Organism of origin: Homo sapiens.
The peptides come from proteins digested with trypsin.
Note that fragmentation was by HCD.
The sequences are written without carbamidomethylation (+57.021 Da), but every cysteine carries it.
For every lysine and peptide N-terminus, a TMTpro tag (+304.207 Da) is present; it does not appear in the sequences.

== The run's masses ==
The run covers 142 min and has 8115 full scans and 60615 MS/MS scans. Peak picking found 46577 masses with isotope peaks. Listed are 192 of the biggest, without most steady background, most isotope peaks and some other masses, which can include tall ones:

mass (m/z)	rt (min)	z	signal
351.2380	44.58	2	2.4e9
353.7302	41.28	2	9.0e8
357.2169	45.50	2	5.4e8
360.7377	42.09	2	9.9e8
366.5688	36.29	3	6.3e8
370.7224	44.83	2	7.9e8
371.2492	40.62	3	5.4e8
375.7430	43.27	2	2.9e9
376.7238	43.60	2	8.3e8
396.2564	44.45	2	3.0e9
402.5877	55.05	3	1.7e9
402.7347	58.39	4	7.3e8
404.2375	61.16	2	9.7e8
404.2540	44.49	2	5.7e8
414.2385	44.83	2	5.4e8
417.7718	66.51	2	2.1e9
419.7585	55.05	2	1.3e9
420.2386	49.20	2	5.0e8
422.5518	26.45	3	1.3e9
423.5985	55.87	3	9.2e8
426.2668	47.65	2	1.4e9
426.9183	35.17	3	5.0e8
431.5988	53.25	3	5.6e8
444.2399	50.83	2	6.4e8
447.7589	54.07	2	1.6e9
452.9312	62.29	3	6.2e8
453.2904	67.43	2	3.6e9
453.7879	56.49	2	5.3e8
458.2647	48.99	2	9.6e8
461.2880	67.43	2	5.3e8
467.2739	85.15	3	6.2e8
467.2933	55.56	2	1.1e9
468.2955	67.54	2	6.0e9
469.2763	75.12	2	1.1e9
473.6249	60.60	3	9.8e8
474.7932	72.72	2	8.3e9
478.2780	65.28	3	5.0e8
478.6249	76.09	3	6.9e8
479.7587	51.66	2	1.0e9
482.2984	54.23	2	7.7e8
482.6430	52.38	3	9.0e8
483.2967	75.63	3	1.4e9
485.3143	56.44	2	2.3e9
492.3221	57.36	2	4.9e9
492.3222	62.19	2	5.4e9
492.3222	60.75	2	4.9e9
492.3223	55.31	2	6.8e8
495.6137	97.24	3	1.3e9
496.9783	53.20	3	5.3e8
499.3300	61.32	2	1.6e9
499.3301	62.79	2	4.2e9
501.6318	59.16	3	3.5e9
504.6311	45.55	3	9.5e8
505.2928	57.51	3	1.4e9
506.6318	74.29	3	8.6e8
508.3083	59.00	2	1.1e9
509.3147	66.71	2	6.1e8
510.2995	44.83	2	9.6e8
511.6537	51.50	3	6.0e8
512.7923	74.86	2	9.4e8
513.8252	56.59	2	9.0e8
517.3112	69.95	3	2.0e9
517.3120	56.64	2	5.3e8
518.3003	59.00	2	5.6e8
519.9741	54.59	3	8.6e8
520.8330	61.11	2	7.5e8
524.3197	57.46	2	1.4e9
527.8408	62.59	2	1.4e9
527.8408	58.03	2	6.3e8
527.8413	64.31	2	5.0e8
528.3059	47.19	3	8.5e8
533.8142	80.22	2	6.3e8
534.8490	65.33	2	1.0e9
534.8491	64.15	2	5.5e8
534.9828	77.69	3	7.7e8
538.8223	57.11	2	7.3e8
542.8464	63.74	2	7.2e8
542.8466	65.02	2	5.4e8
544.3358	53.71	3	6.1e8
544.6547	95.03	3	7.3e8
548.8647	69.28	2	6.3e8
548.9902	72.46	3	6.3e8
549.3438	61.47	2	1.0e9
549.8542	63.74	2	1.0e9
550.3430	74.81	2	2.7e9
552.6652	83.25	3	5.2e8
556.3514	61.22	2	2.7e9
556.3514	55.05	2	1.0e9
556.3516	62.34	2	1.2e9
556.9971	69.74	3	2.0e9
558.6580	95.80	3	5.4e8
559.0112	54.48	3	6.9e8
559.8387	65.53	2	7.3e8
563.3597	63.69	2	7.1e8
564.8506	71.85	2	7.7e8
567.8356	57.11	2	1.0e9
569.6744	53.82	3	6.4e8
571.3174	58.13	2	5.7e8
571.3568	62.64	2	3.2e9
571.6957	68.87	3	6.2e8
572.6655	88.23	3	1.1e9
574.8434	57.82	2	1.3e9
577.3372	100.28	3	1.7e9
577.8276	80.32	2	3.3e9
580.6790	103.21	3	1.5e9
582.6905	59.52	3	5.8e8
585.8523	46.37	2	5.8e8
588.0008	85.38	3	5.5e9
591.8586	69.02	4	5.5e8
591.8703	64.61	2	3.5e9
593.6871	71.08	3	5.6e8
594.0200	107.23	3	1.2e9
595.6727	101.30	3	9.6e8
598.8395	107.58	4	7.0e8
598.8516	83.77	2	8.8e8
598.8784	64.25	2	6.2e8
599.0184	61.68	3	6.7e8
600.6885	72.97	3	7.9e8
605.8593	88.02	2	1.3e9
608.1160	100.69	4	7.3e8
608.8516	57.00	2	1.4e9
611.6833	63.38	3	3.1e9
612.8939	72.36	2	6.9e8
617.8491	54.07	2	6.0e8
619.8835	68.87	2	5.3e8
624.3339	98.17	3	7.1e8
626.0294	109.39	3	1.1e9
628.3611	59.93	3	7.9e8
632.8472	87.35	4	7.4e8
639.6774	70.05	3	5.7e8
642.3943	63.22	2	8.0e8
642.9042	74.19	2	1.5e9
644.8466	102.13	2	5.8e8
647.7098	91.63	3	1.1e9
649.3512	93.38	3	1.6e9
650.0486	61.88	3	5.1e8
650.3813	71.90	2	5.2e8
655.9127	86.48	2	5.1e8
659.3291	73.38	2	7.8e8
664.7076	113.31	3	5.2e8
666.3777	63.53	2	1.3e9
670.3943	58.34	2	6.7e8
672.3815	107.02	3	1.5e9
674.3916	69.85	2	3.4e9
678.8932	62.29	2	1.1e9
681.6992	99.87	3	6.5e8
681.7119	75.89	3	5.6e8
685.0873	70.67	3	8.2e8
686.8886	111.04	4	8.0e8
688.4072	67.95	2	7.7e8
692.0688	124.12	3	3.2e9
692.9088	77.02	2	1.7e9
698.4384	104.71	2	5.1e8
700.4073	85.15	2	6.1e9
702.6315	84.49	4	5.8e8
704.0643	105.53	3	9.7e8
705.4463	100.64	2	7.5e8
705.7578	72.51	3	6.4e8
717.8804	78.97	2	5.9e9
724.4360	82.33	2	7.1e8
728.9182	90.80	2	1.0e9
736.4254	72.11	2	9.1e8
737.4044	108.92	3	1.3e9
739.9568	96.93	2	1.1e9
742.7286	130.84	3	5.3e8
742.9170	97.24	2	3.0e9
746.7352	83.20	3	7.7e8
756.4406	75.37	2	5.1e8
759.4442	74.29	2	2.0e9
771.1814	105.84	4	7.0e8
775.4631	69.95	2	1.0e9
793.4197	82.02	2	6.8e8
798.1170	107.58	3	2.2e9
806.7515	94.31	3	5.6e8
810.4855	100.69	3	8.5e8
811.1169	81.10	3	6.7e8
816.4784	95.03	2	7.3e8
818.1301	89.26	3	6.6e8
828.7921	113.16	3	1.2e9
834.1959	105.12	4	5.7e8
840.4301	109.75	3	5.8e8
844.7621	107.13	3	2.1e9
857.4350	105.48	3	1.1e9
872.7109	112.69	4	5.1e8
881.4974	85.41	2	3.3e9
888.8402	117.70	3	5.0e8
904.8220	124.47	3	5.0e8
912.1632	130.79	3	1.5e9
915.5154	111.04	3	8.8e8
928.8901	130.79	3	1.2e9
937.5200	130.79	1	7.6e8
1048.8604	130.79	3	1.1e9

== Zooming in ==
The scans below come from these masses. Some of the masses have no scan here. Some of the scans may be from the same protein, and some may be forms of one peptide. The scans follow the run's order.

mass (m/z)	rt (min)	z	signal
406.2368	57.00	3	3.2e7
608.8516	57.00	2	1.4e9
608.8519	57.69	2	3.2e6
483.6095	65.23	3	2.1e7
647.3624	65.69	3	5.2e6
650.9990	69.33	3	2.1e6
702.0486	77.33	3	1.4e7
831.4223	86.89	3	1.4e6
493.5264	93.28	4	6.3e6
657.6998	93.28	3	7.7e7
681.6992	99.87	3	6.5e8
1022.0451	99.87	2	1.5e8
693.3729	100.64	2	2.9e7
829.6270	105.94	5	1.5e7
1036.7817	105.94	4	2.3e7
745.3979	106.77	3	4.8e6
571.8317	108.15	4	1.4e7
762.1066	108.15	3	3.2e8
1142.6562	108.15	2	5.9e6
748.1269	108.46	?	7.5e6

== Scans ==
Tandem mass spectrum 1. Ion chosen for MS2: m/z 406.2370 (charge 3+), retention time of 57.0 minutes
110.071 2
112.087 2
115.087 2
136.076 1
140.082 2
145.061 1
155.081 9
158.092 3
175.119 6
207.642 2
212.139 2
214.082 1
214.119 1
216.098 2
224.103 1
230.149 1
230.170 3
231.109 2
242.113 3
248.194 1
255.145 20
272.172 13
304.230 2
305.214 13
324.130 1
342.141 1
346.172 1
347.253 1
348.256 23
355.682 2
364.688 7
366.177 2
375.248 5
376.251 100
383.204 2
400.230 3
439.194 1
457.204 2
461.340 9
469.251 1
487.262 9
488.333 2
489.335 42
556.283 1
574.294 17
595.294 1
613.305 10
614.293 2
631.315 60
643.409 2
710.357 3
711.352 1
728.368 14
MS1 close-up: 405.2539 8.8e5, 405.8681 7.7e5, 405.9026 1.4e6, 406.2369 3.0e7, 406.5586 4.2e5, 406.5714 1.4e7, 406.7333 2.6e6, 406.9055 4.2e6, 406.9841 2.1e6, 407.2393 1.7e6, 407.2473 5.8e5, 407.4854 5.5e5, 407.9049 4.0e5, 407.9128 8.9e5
Interpretation: ALPGSSQPR
Reliability: confident
Fragment annotation: b1 (376.25), y6 (631.32), b2 (489.34), a1 (348.26), y2-NH3 (255.15), y5 (574.29), y7 (728.37), tag ion (305.21), y2 (272.17), y6-H2O (613.31), int PG (155.08), a2 (461.34), y4 (487.26), y7++ (364.69), y1 (175.12), y7-H2O (710.36), int PGS (242.11), y1-NH3 (158.09), y3 (400.23), y7-H2O++ (355.68), b4 (643.41), y6-NH3 (614.29), int SQ (216.10), Imm-R-NH3 (112.09), y3-NH3 (383.20), int PGSSQ (457.20), int GS (145.06), y5-H2O (556.28), int PGS-H2O (224.10), y4-H2O (469.25)

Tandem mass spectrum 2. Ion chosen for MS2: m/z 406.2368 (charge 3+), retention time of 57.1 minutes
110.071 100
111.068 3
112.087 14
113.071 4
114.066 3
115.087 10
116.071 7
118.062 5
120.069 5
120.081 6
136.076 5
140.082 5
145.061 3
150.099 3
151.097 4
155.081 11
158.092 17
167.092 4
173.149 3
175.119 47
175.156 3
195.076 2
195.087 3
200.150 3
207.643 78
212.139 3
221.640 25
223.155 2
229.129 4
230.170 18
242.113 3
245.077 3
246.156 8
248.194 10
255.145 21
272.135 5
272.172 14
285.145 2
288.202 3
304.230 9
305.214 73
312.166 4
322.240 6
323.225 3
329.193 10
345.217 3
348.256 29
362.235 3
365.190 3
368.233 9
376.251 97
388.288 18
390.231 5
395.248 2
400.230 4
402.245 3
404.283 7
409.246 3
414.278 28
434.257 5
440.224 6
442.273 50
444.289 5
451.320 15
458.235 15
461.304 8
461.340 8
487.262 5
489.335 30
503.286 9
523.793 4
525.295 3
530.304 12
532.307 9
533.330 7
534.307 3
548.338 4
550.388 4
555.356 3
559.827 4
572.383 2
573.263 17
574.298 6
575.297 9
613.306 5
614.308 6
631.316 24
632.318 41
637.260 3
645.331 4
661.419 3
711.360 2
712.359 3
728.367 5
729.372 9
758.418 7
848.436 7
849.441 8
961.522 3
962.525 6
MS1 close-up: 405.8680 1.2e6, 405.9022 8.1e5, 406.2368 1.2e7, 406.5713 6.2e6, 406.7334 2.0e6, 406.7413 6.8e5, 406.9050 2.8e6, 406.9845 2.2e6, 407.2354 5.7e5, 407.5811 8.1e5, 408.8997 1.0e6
The same precursor as scan 1 and at about the same time. The peaks in common include scan 1's b2, y1, y2, y3, y4, y5, y6 and y7.
Interpretation: ALPGSSQPR
Reliability: confident
Fragment annotation: b1 (376.25), tag ion (305.21), y1 (175.12), b2 (489.34), a1 (348.26), y6 (631.32), y2-NH3 (255.15), y1-NH3 (158.09), Imm-R-NH3 (112.09), y2 (272.17), a2 (461.34), y5 (574.30), y4 (487.26), y7 (728.37), y6-H2O (613.31), y3 (400.23), int PGS (242.11)

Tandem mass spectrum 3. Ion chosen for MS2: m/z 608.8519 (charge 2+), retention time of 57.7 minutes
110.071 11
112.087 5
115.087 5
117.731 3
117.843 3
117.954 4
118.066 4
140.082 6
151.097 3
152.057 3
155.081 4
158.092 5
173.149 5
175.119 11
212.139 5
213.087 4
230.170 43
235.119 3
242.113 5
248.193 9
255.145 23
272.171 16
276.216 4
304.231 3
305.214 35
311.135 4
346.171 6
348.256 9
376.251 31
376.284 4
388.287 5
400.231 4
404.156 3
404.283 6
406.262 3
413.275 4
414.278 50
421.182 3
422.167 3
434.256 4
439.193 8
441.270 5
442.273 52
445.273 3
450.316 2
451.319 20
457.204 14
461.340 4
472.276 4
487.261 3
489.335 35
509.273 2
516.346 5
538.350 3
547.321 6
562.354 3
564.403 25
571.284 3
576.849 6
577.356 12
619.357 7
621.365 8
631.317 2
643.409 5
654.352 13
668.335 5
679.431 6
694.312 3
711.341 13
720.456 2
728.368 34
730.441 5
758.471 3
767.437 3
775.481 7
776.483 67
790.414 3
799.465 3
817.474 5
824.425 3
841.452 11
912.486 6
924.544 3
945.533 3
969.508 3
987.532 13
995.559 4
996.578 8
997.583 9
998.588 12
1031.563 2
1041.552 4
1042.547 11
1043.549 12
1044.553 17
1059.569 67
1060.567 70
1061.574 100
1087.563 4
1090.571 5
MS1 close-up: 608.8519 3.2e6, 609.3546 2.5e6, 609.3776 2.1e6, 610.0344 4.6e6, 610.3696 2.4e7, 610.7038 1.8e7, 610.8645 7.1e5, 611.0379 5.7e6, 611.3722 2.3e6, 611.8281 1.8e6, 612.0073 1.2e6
The same neutral mass as scan 1, at another charge. The peaks in common include scan 1's b2, b4, y1, y2, y3, y4, y6 and y7.
Interpretation: ALPGSSQPR
Reliability: confident
Fragment annotation: b2 (489.34), tag ion (305.21), y7 (728.37), b1 (376.25), y2-NH3 (255.15), y2 (272.17), y7-NH3 (711.34), y1 (175.12), y8 (841.45), a1 (348.26), b4 (643.41), Imm-R-NH3 (112.09), b6 (817.47), y1-NH3 (158.09), b5 (730.44), a2 (461.34), y3 (400.23), y4 (487.26), b7 (945.53), y8-NH3 (824.43), b6-H2O (799.47), y6 (631.32)

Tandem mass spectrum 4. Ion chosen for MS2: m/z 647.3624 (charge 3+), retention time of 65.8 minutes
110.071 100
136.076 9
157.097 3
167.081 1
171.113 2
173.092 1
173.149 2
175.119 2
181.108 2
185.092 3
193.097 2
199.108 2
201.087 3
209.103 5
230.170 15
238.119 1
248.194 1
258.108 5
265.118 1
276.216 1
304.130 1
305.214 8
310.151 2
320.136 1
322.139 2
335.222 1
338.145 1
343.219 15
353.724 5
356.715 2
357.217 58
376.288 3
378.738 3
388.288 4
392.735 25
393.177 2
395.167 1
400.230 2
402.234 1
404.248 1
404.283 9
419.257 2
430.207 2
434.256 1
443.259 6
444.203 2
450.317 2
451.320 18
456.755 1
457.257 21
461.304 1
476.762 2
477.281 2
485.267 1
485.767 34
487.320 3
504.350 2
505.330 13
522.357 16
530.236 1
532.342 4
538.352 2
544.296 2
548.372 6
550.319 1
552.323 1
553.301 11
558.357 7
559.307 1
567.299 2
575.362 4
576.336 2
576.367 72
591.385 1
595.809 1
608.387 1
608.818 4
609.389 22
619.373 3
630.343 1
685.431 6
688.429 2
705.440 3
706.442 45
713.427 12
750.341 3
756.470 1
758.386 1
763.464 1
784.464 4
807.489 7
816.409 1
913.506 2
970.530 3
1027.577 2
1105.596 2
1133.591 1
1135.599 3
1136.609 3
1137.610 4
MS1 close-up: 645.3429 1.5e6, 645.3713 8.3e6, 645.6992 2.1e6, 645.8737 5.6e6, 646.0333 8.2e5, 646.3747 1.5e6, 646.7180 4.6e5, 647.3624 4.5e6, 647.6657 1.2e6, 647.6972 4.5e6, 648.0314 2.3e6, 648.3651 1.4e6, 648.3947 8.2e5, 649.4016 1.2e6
Interpretation: VTAHAEGYTPSAK
Reliability: confident
Fragment annotation: Imm-H (110.07), b3 (576.37), b4++ (357.22), y4 (706.44), b7++ (485.77), b5++ (392.74), y3 (609.39), b6++ (457.26), y1 (451.32), y2 (522.36), b2 (505.33), b4 (713.43), b1 (404.28), Imm-Y (136.08), tag ion (305.21), b3-H2O (558.36), y5 (807.49), a3 (548.37), a4 (685.43), int AH (209.10), y4++ (353.72), int AEG (258.11), b9-H2O++ (608.82), b5 (784.46), a1 (376.29), b7 (970.53), int PS-CO (157.10), int PS (185.09), int AE (201.09), b2-H2O (487.32), a8 (1105.60), b6 (913.51), b8++ (567.30), y7 (1027.58), b7-H2O++ (476.76), y4-H2O (688.43), int GYT (322.14), int TP (199.11), int TAH (310.15), y2-H2O (504.35), int TP-CO (171.11), int AH-CO (181.11), int HAEG (395.17), int YT (265.12), int PS-H2O (167.08), int HAE-H2O (320.14), int TA (173.09), b8 (1133.59), int HAE (338.15), int GYT-H2O (304.13), a5 (756.47), y5++ (404.25)

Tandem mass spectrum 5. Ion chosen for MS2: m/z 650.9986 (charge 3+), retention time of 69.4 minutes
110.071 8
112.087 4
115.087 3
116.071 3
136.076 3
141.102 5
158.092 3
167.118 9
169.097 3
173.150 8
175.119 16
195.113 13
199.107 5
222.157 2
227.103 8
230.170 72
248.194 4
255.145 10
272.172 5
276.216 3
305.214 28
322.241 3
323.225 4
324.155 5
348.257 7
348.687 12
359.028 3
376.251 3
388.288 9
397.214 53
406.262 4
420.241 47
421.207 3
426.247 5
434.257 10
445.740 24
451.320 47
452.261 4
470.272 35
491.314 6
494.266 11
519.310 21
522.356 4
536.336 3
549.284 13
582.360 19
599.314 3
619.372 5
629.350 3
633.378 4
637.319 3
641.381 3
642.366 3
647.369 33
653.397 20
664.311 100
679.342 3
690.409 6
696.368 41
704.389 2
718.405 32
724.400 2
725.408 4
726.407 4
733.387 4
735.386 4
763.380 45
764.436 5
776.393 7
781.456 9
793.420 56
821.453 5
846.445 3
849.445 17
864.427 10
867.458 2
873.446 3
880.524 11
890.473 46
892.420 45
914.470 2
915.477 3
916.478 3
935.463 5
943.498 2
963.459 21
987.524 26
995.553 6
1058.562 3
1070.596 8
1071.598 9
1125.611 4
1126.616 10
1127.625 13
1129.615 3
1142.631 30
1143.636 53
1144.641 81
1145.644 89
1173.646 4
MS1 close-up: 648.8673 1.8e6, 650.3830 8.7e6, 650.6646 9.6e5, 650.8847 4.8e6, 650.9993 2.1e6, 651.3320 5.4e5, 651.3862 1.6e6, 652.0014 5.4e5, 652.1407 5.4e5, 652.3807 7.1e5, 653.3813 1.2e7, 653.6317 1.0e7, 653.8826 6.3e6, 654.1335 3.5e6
Interpretation: EDDVEAPPPPEPTPR picked at isotope +1
Reliability: confident
Fragment annotation: b3 (664.31), y7 (793.42), y7++ (397.21), y8 (890.47), b4 (763.38), b5 (892.42), y6 (696.37), y4 (470.27), tag ion (305.21), y9 (987.52), y8++ (445.74), b6 (963.46), y1 (175.12), b2 (549.28), int PP (195.11), y6++ (348.69), y9++ (494.27), b1 (434.26), y2-NH3 (255.15), a5 (864.43), int PP-CO (167.12), int PE (227.10), y7-NH3 (776.39), int PT (199.11), int PPE (324.16), a6 (935.46), int AP-CO (141.10), y2 (272.17), a4 (735.39), a1 (406.26), y4-H2O (452.26), Imm-R-NH3 (112.09), y8-NH3 (873.45), int PPPE (421.21), y10 (1058.56), y1-NH3 (158.09), y5 (599.31), y6-NH3 (679.34), int AP (169.10)

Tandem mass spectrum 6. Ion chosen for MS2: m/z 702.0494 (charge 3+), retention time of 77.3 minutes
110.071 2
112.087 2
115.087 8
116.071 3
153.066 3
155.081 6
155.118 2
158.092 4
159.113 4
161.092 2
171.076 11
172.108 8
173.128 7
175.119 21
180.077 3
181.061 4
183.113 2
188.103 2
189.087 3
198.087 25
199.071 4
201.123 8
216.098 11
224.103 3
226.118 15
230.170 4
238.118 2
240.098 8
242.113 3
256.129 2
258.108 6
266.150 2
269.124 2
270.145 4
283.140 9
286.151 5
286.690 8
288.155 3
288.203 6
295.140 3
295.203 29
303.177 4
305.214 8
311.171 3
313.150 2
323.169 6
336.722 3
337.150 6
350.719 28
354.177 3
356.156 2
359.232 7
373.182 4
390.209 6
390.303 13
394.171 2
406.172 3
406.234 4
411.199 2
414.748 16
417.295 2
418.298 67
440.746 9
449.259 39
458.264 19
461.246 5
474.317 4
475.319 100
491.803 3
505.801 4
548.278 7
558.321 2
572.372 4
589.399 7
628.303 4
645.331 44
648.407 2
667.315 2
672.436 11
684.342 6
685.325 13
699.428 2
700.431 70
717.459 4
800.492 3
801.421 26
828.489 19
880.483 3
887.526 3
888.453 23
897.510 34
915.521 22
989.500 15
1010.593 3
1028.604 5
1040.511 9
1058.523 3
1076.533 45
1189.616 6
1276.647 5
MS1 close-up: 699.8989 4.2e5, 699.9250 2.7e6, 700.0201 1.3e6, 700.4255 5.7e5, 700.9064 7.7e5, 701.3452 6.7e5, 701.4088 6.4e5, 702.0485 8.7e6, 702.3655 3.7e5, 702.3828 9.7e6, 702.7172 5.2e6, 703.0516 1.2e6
Interpretation: IGPQQSISTSVGPSASQR
Reliability: confident
Fragment annotation: b2 (475.32), b4 (700.43), b1 (418.30), y11 (1076.53), y6 (645.33), b6-H2O (897.51), y8 (801.42), int QS-H2O (198.09), y9 (888.45), b6 (915.52), y1 (175.12), b5 (828.49), y10 (989.50), int PQ (226.12), a1 (390.30), y7-NH3 (685.33), int QS (216.10), int ST-H2O (171.08), a4 (672.44), int GPQ (283.14), tag ion (305.21), int SI (201.12), int SI-CO (173.13), y5 (548.28), int GP (155.08), y7-H2O (684.34), y3 (390.21), y12 (1189.62), y6++ (323.17), y4 (461.25), b7 (1028.60), y2-NH3 (286.15), y13 (1276.65), int SIS-H2O (270.15), y6-NH3 (628.30), b3 (572.37), y2 (303.18), y1-NH3 (158.09), y3-NH3 (373.18), int SIS (288.16), int GPS (242.11), int PQQ (354.18), y11-H2O (1058.52), a5 (800.49), b7-H2O (1010.59), int ST (189.09), a6 (887.53), int GPS-H2O (224.10), int GPQQ (411.20), int GPSA (313.15), int QS-CO (188.10), int PSA-H2O (238.12), int PSA (256.13), int SI-H2O (183.11), int ST-CO (161.09), Imm-R-NH3 (112.09)

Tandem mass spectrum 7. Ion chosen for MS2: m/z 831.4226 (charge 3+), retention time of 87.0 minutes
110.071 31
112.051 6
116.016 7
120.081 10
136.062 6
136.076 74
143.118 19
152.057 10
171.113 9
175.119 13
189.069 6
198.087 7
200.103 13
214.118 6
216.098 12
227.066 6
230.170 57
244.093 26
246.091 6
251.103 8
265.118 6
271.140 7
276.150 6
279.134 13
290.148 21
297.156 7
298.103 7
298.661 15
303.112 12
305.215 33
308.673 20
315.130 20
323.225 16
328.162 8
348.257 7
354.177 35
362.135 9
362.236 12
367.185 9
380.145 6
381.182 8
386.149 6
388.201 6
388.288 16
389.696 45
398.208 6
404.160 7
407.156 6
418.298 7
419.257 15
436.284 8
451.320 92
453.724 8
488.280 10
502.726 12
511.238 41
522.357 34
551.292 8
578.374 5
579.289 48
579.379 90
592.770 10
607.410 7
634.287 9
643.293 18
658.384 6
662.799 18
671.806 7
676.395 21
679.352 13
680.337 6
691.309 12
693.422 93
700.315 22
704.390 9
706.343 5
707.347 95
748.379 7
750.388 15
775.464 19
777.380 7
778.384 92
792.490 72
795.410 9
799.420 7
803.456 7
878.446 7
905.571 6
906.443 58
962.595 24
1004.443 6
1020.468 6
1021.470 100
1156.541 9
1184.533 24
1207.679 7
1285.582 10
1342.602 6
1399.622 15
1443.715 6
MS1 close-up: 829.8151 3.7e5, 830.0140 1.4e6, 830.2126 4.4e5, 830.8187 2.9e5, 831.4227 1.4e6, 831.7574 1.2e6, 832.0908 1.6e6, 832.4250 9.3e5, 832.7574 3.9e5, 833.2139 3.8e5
Interpretation: GGCQAQDYTGGMGIVNGAK
Reliability: confident
Fragment annotation: b7 (1021.47), b4 (707.35), y4 (693.42), b5 (778.38), y1 (451.32), y3 (579.38), Imm-Y (136.08), y5 (792.49), b6 (906.44), b3 (579.29), y2 (522.36), tag ion (305.22), int QD (244.09), y7 (962.60), b8 (1184.53), y4-NH3 (676.40), int AQD (315.13), int GI-CO (143.12), y5-NH3 (775.46), b11 (1399.62), a5 (750.39), b2 (419.26), int QA (200.10), a4 (679.35), int TGG (216.10), b1 (362.24), int GGMG (303.11), b9 (1285.58), int DYT-H2O (362.14), int GI (171.11), a8 (1156.54), a3 (551.29), int QAQ (328.16), int VNG (271.14), y10 (1207.68), a6 (878.45), int TGG-H2O (198.09), int GGM (246.09), int YT (265.12), int QDY (407.16), int VN (214.12), y6 (905.57), int DYT (380.15), b7-NH3 (1004.44), int GM (189.07), b10 (1342.60)

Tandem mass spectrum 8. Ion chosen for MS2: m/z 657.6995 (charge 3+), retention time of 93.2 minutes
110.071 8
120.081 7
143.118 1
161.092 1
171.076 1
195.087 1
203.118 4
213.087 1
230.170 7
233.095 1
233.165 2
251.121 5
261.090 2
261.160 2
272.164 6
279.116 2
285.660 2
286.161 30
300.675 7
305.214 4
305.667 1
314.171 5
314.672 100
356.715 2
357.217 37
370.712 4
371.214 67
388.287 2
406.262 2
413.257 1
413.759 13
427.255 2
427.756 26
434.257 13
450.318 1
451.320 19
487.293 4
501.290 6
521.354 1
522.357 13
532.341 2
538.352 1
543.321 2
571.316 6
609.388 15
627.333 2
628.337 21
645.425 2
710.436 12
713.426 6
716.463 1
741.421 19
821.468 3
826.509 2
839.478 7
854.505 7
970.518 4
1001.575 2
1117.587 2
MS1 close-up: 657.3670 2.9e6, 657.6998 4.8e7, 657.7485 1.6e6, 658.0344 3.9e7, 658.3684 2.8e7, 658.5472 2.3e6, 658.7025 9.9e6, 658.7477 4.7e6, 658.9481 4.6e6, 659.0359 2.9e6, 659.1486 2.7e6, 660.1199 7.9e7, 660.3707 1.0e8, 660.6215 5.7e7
Interpretation: EHGLIFMETSAK
Reliability: confident
Fragment annotation: b3++ (314.67), b4++ (371.21), b2++ (286.16), b5++ (427.76), b3 (628.34), y1 (451.32), b4 (741.42), y3 (609.39), b1 (434.26), y2 (522.36), y4 (710.44), Imm-H (110.07), Imm-F (120.08), b5 (854.51), y5 (839.48), a4 (713.43), b6++ (501.29), b2 (571.32), int FM-CO (251.12), tag ion (305.21), y6 (970.52), y5-H2O (821.47), int ME (261.09), a5 (826.51), int IF (261.16), int FM (279.12), a2 (543.32), y7 (1117.59), a1 (406.26), int IF-CO (233.17), b6 (1001.58), int HG (195.09), b3-H2O++ (305.67), int ME-CO (233.10)

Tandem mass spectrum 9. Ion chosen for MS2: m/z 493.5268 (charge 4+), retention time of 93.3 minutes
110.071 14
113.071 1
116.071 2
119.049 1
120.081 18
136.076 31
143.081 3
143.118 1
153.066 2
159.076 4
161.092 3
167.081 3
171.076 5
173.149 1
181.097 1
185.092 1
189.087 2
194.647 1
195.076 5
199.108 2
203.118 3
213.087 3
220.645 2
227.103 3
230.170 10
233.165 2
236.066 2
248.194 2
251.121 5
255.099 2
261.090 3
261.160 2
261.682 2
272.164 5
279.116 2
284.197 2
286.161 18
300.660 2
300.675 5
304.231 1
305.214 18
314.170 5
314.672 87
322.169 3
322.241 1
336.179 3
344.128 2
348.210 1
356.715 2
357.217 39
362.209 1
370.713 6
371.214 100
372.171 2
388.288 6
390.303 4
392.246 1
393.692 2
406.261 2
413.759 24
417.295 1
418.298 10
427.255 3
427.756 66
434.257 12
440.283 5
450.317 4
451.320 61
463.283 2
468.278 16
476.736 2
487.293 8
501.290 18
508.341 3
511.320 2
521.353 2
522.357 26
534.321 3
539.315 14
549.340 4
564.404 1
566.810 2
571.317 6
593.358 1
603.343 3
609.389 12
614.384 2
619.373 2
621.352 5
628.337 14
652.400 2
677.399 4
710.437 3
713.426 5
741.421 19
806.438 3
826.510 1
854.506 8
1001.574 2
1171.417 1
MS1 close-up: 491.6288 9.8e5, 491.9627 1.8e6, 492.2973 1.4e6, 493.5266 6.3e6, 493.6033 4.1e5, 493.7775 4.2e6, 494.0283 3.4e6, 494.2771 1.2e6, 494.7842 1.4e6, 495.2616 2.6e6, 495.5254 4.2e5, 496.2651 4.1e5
Same neutral mass as scan 8, at another charge and at about the same time. The peaks in common include that scan's b5, b5++, b6, b6++, y1, y2, y3 and y4.
Interpretation: EHGLIFMETSAK
Reliability: confident
Fragment annotation: b4++ (371.21), b3++ (314.67), b5++ (427.76), y1 (451.32), y2 (522.36), b4 (741.42), b6++ (501.29), Imm-F (120.08), b2++ (286.16), tag ion (305.21), b3 (628.34), Imm-H (110.07), y3 (609.39), b1 (434.26), b5 (854.51), b2 (571.32), int TS-H2O (171.08), int FM-CO (251.12), a4 (713.43), int SA (159.08), int TS-CO (161.09), int ME (261.09), y4 (710.44), int TS (189.09), b6 (1001.57), y2++ (261.68), int IF-CO (233.17), a1 (406.26), int IF (261.16), int FM (279.12), int GLI (284.20), b7++ (566.81), a5 (826.51), b4-H2O++ (362.21)

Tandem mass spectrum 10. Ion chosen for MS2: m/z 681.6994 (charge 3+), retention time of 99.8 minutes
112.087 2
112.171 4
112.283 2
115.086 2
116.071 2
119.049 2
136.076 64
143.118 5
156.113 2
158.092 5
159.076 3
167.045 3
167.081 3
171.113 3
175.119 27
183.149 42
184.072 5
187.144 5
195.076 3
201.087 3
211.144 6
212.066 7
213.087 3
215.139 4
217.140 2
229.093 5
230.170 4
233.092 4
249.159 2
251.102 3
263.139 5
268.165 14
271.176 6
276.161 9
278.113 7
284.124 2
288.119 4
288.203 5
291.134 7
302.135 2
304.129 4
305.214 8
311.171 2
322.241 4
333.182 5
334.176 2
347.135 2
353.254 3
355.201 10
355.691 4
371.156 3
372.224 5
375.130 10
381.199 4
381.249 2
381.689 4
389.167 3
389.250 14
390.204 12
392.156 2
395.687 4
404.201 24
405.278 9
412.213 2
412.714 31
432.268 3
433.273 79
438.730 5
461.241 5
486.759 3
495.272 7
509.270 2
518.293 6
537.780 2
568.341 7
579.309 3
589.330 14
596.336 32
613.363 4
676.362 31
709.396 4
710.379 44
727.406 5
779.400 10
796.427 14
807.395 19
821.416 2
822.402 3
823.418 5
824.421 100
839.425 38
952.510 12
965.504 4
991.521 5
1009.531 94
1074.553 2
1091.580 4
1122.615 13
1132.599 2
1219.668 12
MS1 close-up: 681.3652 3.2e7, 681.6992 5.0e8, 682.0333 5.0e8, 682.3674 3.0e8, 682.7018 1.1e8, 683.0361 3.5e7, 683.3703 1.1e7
Interpretation: QYNNPIGLYSAETLR
Reliability: confident
Fragment annotation: b4 (824.42), y9 (1009.53), b1 (433.27), Imm-Y (136.08), b3 (710.38), int PI-CO (183.15), y7 (839.43), b2 (596.34), y6 (676.36), y1 (175.12), b4-NH3 (807.40), a4 (796.43), int PIG (268.17), y3 (389.25), y5 (589.33), y10 (1122.62), y8 (952.51), y11 (1219.67), a1 (405.28), tag ion (305.21), int YN (278.11), a2 (568.34), y2-NH3 (271.18), int PI (211.14), y4 (518.29), y1-NH3 (158.09), y9-H2O (991.52), y2 (288.20), y3-NH3 (372.22), int TL-CO (187.14), int NN (229.09), int IG-CO (143.12), int SAE (288.12), int TL (215.14), b7 (1091.58), int YS-H2O (233.09), int SA (159.08), b2-NH3 (579.31), int YS (251.10), y7-NH3 (822.40), int IG (171.11), int SAET (389.17), int AE (201.09), int AET (302.14), Imm-R-NH3 (112.09), int YNN (392.16), y7-H2O (821.42), int GLY (334.18), int AET-H2O (284.12), int PIGL (381.25), b7-NH3 (1074.55)

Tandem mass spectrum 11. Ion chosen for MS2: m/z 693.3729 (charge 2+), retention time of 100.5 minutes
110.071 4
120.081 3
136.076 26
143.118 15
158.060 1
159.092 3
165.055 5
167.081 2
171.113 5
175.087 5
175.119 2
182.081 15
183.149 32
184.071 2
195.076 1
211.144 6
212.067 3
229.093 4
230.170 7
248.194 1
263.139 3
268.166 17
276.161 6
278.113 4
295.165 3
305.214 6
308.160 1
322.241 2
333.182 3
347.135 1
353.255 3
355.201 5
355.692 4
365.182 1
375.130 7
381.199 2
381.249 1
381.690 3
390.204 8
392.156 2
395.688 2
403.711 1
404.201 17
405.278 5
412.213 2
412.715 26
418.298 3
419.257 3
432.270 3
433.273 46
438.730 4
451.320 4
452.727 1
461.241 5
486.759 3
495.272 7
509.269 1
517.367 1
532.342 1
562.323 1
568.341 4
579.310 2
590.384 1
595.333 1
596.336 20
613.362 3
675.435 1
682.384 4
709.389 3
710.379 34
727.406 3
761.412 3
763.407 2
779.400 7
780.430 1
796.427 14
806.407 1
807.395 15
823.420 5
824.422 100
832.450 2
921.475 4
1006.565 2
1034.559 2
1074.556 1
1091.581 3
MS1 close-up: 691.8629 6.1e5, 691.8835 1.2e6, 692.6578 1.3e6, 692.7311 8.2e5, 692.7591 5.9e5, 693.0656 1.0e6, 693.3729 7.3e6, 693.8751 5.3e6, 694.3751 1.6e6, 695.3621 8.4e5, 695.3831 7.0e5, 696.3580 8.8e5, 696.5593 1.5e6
Relative to scan 10, the neutral mass is about 657.35 Da lighter. The peaks in common include scan 10's b1, b2, b3, b4 and b7. Moved by the same mass: scan 10's y7 to 182.08 (y1 here), y8 to 295.17 (y2 here), y11 to 562.32 (y5 here).
Interpretation: QYNNPIGLY
Reliability: confident
Fragment annotation: b4 (824.42), b1 (433.27), b3 (710.38), int PI-CO (183.15), Imm-Y (136.08), b2 (596.34), int PIG (268.17), int IG-CO (143.12), b4-NH3 (807.40), y1 (182.08), a4 (796.43), int PI (211.14), tag ion (305.21), int IG (171.11), a1 (405.28), a2 (568.34), int YN (278.11), a3 (682.38), int NN (229.09), b5 (921.48), y2 (295.17), b7 (1091.58), b2-NH3 (579.31), b6 (1034.56), int YNN (392.16), a6 (1006.57), int PIGL (381.25), b7-NH3 (1074.56), b4-H2O (806.41), y5 (562.32)

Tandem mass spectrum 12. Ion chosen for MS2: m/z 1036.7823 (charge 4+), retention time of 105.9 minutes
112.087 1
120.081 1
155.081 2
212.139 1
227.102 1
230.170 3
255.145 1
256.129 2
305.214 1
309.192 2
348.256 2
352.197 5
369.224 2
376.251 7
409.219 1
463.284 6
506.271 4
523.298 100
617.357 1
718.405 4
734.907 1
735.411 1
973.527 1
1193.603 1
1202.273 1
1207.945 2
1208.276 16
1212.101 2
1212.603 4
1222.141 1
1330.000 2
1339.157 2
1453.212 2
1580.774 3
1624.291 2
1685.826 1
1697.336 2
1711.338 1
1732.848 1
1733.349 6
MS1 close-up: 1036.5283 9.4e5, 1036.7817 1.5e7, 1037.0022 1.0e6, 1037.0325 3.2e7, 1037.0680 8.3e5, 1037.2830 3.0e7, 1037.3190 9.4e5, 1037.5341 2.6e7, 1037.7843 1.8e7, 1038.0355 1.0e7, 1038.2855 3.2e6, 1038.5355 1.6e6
Interpretation: ASPGTPGTPELRPTFSPAFSRPSAFSSLAEASDPGPPR
Reliability: possible
Fragment annotation: y5 (523.30), b1 (376.25), b2 (463.28), y3-NH3 (352.20), b5 (718.41), y5-NH3 (506.27), b33+++ (1207.95), int PG (155.08), a1 (348.26), int PGT (256.13), y3 (369.22), tag ion (305.21), b8 (973.53), y4-NH3 (409.22), Imm-F (120.08), b4 (617.36), b12++ iso1 (735.41), Imm-R-NH3 (112.09), y2-NH3 (255.15), b12++ (734.91), y17 (1685.83), int PE (227.10)

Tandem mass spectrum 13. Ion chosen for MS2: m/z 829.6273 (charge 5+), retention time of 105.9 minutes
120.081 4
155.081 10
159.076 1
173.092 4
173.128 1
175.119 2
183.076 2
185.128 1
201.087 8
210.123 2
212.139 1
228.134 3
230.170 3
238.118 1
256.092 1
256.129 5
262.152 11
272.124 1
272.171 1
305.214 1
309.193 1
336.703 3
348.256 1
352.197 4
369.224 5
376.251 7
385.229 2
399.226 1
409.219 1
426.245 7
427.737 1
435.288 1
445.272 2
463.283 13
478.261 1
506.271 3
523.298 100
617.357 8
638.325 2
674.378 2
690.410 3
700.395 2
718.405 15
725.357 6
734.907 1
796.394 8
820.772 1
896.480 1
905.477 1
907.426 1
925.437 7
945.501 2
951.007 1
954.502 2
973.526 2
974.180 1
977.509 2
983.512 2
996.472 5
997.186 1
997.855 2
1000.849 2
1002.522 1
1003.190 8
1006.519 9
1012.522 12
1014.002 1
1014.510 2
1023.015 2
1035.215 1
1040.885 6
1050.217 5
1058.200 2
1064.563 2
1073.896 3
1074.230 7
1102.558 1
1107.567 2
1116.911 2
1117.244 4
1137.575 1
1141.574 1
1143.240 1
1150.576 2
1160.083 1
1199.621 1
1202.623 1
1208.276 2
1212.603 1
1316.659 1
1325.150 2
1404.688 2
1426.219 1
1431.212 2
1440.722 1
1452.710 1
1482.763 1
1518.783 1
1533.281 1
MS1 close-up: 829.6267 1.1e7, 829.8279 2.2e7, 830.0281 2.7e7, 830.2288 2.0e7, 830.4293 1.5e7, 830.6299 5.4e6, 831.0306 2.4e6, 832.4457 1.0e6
Interpretation: ASPGTPGTPELRPTFSPAFSRPSAFSSLAEASDPGPPR
Reliability: confident
Fragment annotation: y5 (523.30), b5 (718.41), b2 (463.28), b27+++ (1012.52), y5++ (262.15), int PG (155.08), y8 (796.39), b4 (617.36), int AE (201.09), b1 (376.25), b29+++ iso1 (1074.23), y9 (925.44), y4 (426.25), y7 (725.36), int PGT (256.13), y3 (369.22), y10 (996.47), b28+++ (1050.22), y3-NH3 (352.20), Imm-F (120.08), int AE-CO (173.09), b30+++ iso1 (1117.24), y5-NH3 (506.27), a5 (690.41), b29+++ (1073.90), b26+++ (983.51), y6 (638.33), y1 (175.12), b5-H2O (700.40), b8 (973.53), b2-H2O (445.27), int AE-H2O (183.08), b30+++ (1116.91), b25+++ (954.50), b12++ (734.91), b16++ (951.01), b24+++ (905.48), tag ion (305.21), a1 (348.26), y4-NH3 (409.22), int LA (185.13), int GT (159.08), y2 (272.17), int AEA (272.12), b10 (1199.62), y9-H2O (907.43), int PGT-H2O (238.12), a2 (435.29)

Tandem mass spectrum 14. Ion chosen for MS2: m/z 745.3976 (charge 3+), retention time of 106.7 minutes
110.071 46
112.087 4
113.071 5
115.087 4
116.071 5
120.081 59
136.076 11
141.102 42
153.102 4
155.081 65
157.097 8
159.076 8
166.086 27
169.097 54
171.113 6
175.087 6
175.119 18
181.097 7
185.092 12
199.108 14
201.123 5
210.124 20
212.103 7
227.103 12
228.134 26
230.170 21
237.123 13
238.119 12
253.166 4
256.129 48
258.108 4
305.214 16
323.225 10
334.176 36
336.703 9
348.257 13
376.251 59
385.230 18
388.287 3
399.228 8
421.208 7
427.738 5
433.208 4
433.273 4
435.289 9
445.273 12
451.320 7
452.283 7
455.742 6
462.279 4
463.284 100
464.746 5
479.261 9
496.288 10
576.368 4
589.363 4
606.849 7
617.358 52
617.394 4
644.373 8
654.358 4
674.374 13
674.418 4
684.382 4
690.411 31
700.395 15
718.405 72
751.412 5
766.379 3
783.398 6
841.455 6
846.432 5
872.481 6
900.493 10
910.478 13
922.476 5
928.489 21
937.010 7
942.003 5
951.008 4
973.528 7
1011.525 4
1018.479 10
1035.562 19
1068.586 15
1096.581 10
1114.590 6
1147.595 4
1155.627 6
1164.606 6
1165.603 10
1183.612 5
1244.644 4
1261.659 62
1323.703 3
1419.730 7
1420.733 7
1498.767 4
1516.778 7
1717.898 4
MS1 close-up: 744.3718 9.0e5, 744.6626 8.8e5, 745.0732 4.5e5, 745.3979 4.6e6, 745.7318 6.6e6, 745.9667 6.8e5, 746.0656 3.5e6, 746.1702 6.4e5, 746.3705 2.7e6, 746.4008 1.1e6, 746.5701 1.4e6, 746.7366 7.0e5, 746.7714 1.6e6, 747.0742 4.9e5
Against scan 13, the neutral mass is about 1909.93 Da lighter. Shared peaks include that scan's b1, b2, b4, b5, b8 and b16++.
Interpretation: ASPGTPGTPELRPTFSPAF
Reliability: confident
Fragment annotation: b2 (463.28), b5 (718.41), int PG (155.08), y11 (1261.66), b1 (376.25), Imm-F (120.08), int PA (169.10), b4 (617.36), int PGT (256.13), int PA-CO (141.10), y3 (334.18), a5 (690.41), y1 (166.09), y9 (1035.56), tag ion (305.21), b5-H2O (700.40), int TP (199.11), y2 (237.12), a1 (348.26), b2-H2O (445.27), int PE (227.10), int SP (185.09), int PGT-H2O (238.12), int PELR (496.29), a2 (435.29), int GT (159.08), int SP-CO (157.10), y4 (421.21), y14 (1516.78), y13 iso1 (1420.73), y13 (1419.73), int TP-H2O (181.10), b8 (973.53), b7 (872.48), y10 (1164.61), int TP-CO (171.11), b16-H2O++ (942.00), y8 (922.48), Imm-R-NH3 (112.09), int PTFS (433.21), a4 (589.36), y14-H2O (1498.77), b16++ (951.01), y7 (766.38)

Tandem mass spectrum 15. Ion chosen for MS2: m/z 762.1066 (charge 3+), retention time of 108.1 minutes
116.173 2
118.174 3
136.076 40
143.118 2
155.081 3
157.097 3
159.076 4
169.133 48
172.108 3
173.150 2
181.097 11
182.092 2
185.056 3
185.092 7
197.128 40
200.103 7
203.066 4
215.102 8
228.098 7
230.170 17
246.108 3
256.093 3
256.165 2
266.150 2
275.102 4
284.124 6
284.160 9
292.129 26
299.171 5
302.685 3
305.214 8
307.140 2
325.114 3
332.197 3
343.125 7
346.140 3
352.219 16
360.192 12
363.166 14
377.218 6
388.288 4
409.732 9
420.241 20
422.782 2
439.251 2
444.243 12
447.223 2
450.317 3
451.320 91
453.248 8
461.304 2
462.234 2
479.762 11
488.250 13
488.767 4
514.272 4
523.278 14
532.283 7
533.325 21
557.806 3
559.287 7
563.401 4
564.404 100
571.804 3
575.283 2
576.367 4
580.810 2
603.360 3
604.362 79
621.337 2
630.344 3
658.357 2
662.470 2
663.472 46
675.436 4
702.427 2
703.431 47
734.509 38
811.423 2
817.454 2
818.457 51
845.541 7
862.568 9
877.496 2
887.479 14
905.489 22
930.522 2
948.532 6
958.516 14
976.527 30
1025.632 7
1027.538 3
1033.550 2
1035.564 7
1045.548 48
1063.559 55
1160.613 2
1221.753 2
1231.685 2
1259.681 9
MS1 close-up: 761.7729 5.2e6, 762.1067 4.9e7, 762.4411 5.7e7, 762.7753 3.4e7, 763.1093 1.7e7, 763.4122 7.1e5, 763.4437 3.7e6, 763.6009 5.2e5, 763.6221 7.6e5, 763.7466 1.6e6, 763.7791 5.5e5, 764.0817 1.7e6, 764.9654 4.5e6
Interpretation: DLAVDSASPVYQAVIK
Reliability: confident
Fragment annotation: y2 (564.40), y1 (451.32), b3 (604.36), b8 (1063.56), b5 (818.46), int PV-CO (169.13), b8-H2O (1045.55), b4 (703.43), y3 (663.47), Imm-Y (136.08), int PV (197.13), y4 (734.51), b7 (976.53), int YQ (292.13), b6 (905.49), b2 (533.33), b1 (420.24), int YQA (363.17), b6-H2O (887.48), b7-H2O (958.52), int PVYQ (488.25), int PVY (360.19), int SPV (284.16), y5 (862.57), b10 (1259.68), int VD (215.10), tag ion (305.21), int SP (185.09), int SAS-H2O (228.10), a8 (1035.56), int PVYQA (559.29), y5-NH3 (845.54), y6 (1025.63), int QA (200.10), a7 (948.53), int QAV (299.17), a3 (576.37), a4 (675.44), int DS (203.07), int SA (159.08), int QA-CO (172.11), int DS-H2O (185.06), int SP-CO (157.10), int SAS (246.11), a10 (1231.69), int SPVY (447.22), int VYQA (462.23), b9 (1160.61), a6 (877.50), y8 (1221.75), int PVYQAV (658.36), int SPV-H2O (266.15)

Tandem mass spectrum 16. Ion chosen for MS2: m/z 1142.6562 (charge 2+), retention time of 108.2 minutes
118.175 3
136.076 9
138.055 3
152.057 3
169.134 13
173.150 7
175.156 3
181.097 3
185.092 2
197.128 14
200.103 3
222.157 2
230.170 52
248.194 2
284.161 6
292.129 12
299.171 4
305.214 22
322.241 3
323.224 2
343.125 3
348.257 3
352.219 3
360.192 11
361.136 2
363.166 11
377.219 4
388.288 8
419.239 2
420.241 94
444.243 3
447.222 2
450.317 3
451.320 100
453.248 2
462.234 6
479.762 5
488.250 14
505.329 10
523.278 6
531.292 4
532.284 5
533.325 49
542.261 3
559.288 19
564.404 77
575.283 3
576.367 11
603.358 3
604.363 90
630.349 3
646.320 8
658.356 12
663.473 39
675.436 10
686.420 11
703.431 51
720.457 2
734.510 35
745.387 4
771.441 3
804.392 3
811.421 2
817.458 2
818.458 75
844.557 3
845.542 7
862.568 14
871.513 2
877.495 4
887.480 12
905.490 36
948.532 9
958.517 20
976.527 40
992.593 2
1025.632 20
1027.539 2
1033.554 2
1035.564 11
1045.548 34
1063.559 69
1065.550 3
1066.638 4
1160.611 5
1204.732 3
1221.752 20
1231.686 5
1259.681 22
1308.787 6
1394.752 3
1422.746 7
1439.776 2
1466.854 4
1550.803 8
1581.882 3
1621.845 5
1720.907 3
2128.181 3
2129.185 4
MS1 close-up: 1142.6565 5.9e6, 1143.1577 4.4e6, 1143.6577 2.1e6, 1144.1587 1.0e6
The same neutral mass as scan 15, in a different charge state and at about the same time. The peaks in common include scan 15's b10, y1, y2, y3, y4, y5, y6 and y8.
Interpretation: DLAVDSASPVYQAVIK
Reliability: confident
Fragment annotation: y1 (451.32), b1 (420.24), b3 (604.36), y2 (564.40), b5 (818.46), b8 (1063.56), b4 (703.43), b2 (533.33), b7 (976.53), y3 (663.47), b6 (905.49), y4 (734.51), b8-H2O (1045.55), tag ion (305.21), b10 (1259.68), y6 (1025.63), y8 (1221.75), b7-H2O (958.52), int PVYQA (559.29), y5 (862.57), int PVYQ (488.25), int PV (197.13), int PV-CO (169.13), int PVYQAV (658.36), int YQ (292.13), b6-H2O (887.48), a3 (576.37), int YQA (363.17), int PVY (360.19), a8 (1035.56), a4 (675.44), a2 (505.33), Imm-Y (136.08), a7 (948.53), b12 (1550.80), b11 (1422.75), y5-NH3 (845.54), y9 (1308.79), int VYQA (462.23), int SPV (284.16), a10 (1231.69), b13 (1621.85), b9 (1160.61), a6 (877.50), y11 (1466.85), int QAV (299.17), a11 (1394.75), y12 (1581.88), b14 (1720.91), int QA (200.10), y8-NH3 (1204.73), int SP (185.09), int DSAS (361.14), int SPVY (447.22)

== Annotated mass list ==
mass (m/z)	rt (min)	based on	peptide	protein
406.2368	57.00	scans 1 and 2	ALPGSSQPR	LDB3
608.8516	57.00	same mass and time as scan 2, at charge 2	ALPGSSQPR	LDB3
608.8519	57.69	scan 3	ALPGSSQPR	LDB3
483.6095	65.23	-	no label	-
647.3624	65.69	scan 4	VTAHAEGYTPSAK	AEBP1
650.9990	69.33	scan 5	EDDVEAPPPPEPTPR picked at isotope +1	AEBP1
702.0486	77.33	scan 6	IGPQQSISTSVGPSASQR	RAB2B
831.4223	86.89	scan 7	GGCQAQDYTGGMGIVNGAK	AEBP1
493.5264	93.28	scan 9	EHGLIFMETSAK	RAB2B (or a close relative)
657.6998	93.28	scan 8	EHGLIFMETSAK	RAB2B (or a close relative)
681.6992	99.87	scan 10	QYNNPIGLYSAETLR	LDB3
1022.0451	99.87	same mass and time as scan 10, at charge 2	QYNNPIGLYSAETLR	LDB3
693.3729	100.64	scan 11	QYNNPIGLY	LDB3
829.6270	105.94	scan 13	ASPGTPGTPELRPTFSPAFSRPSAFSSLAEASDPGPPR	LDB3
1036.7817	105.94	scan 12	ASPGTPGTPELRPTFSPAFSRPSAFSSLAEASDPGPPR (uncertain)	LDB3, if the peptide is right
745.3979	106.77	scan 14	ASPGTPGTPELRPTFSPAF	LDB3
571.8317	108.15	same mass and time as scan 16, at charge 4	DLAVDSASPVYQAVIK	LDB3
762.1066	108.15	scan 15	DLAVDSASPVYQAVIK	LDB3
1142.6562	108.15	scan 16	DLAVDSASPVYQAVIK	LDB3
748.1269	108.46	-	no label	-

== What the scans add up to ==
- Scans 1, 2, 3, 10, 11, 13, 14, 15 and 16: 6 peptides of LIM domain-binding protein 3 (LDB3, O75112). These scans cover residues 128-165, 185-208 and 236-251 of its 727 residues. Scan 12 may belong here too.
- Scans 4, 5 and 7: 3 peptides of Adipocyte enhancer-binding protein 1 (AEBP1, Q8IUX7). These scans cover residues 51-65, 832-850 and 953-965 of its 1158 residues.
- Scans 6, 8 and 9: 2 peptides of Ras-related protein Rab-2B (RAB2B, Q8WUD1). These scans cover residues 140-151 and 187-204 of its 216 residues. 1 of the peptides could also come from a close relative.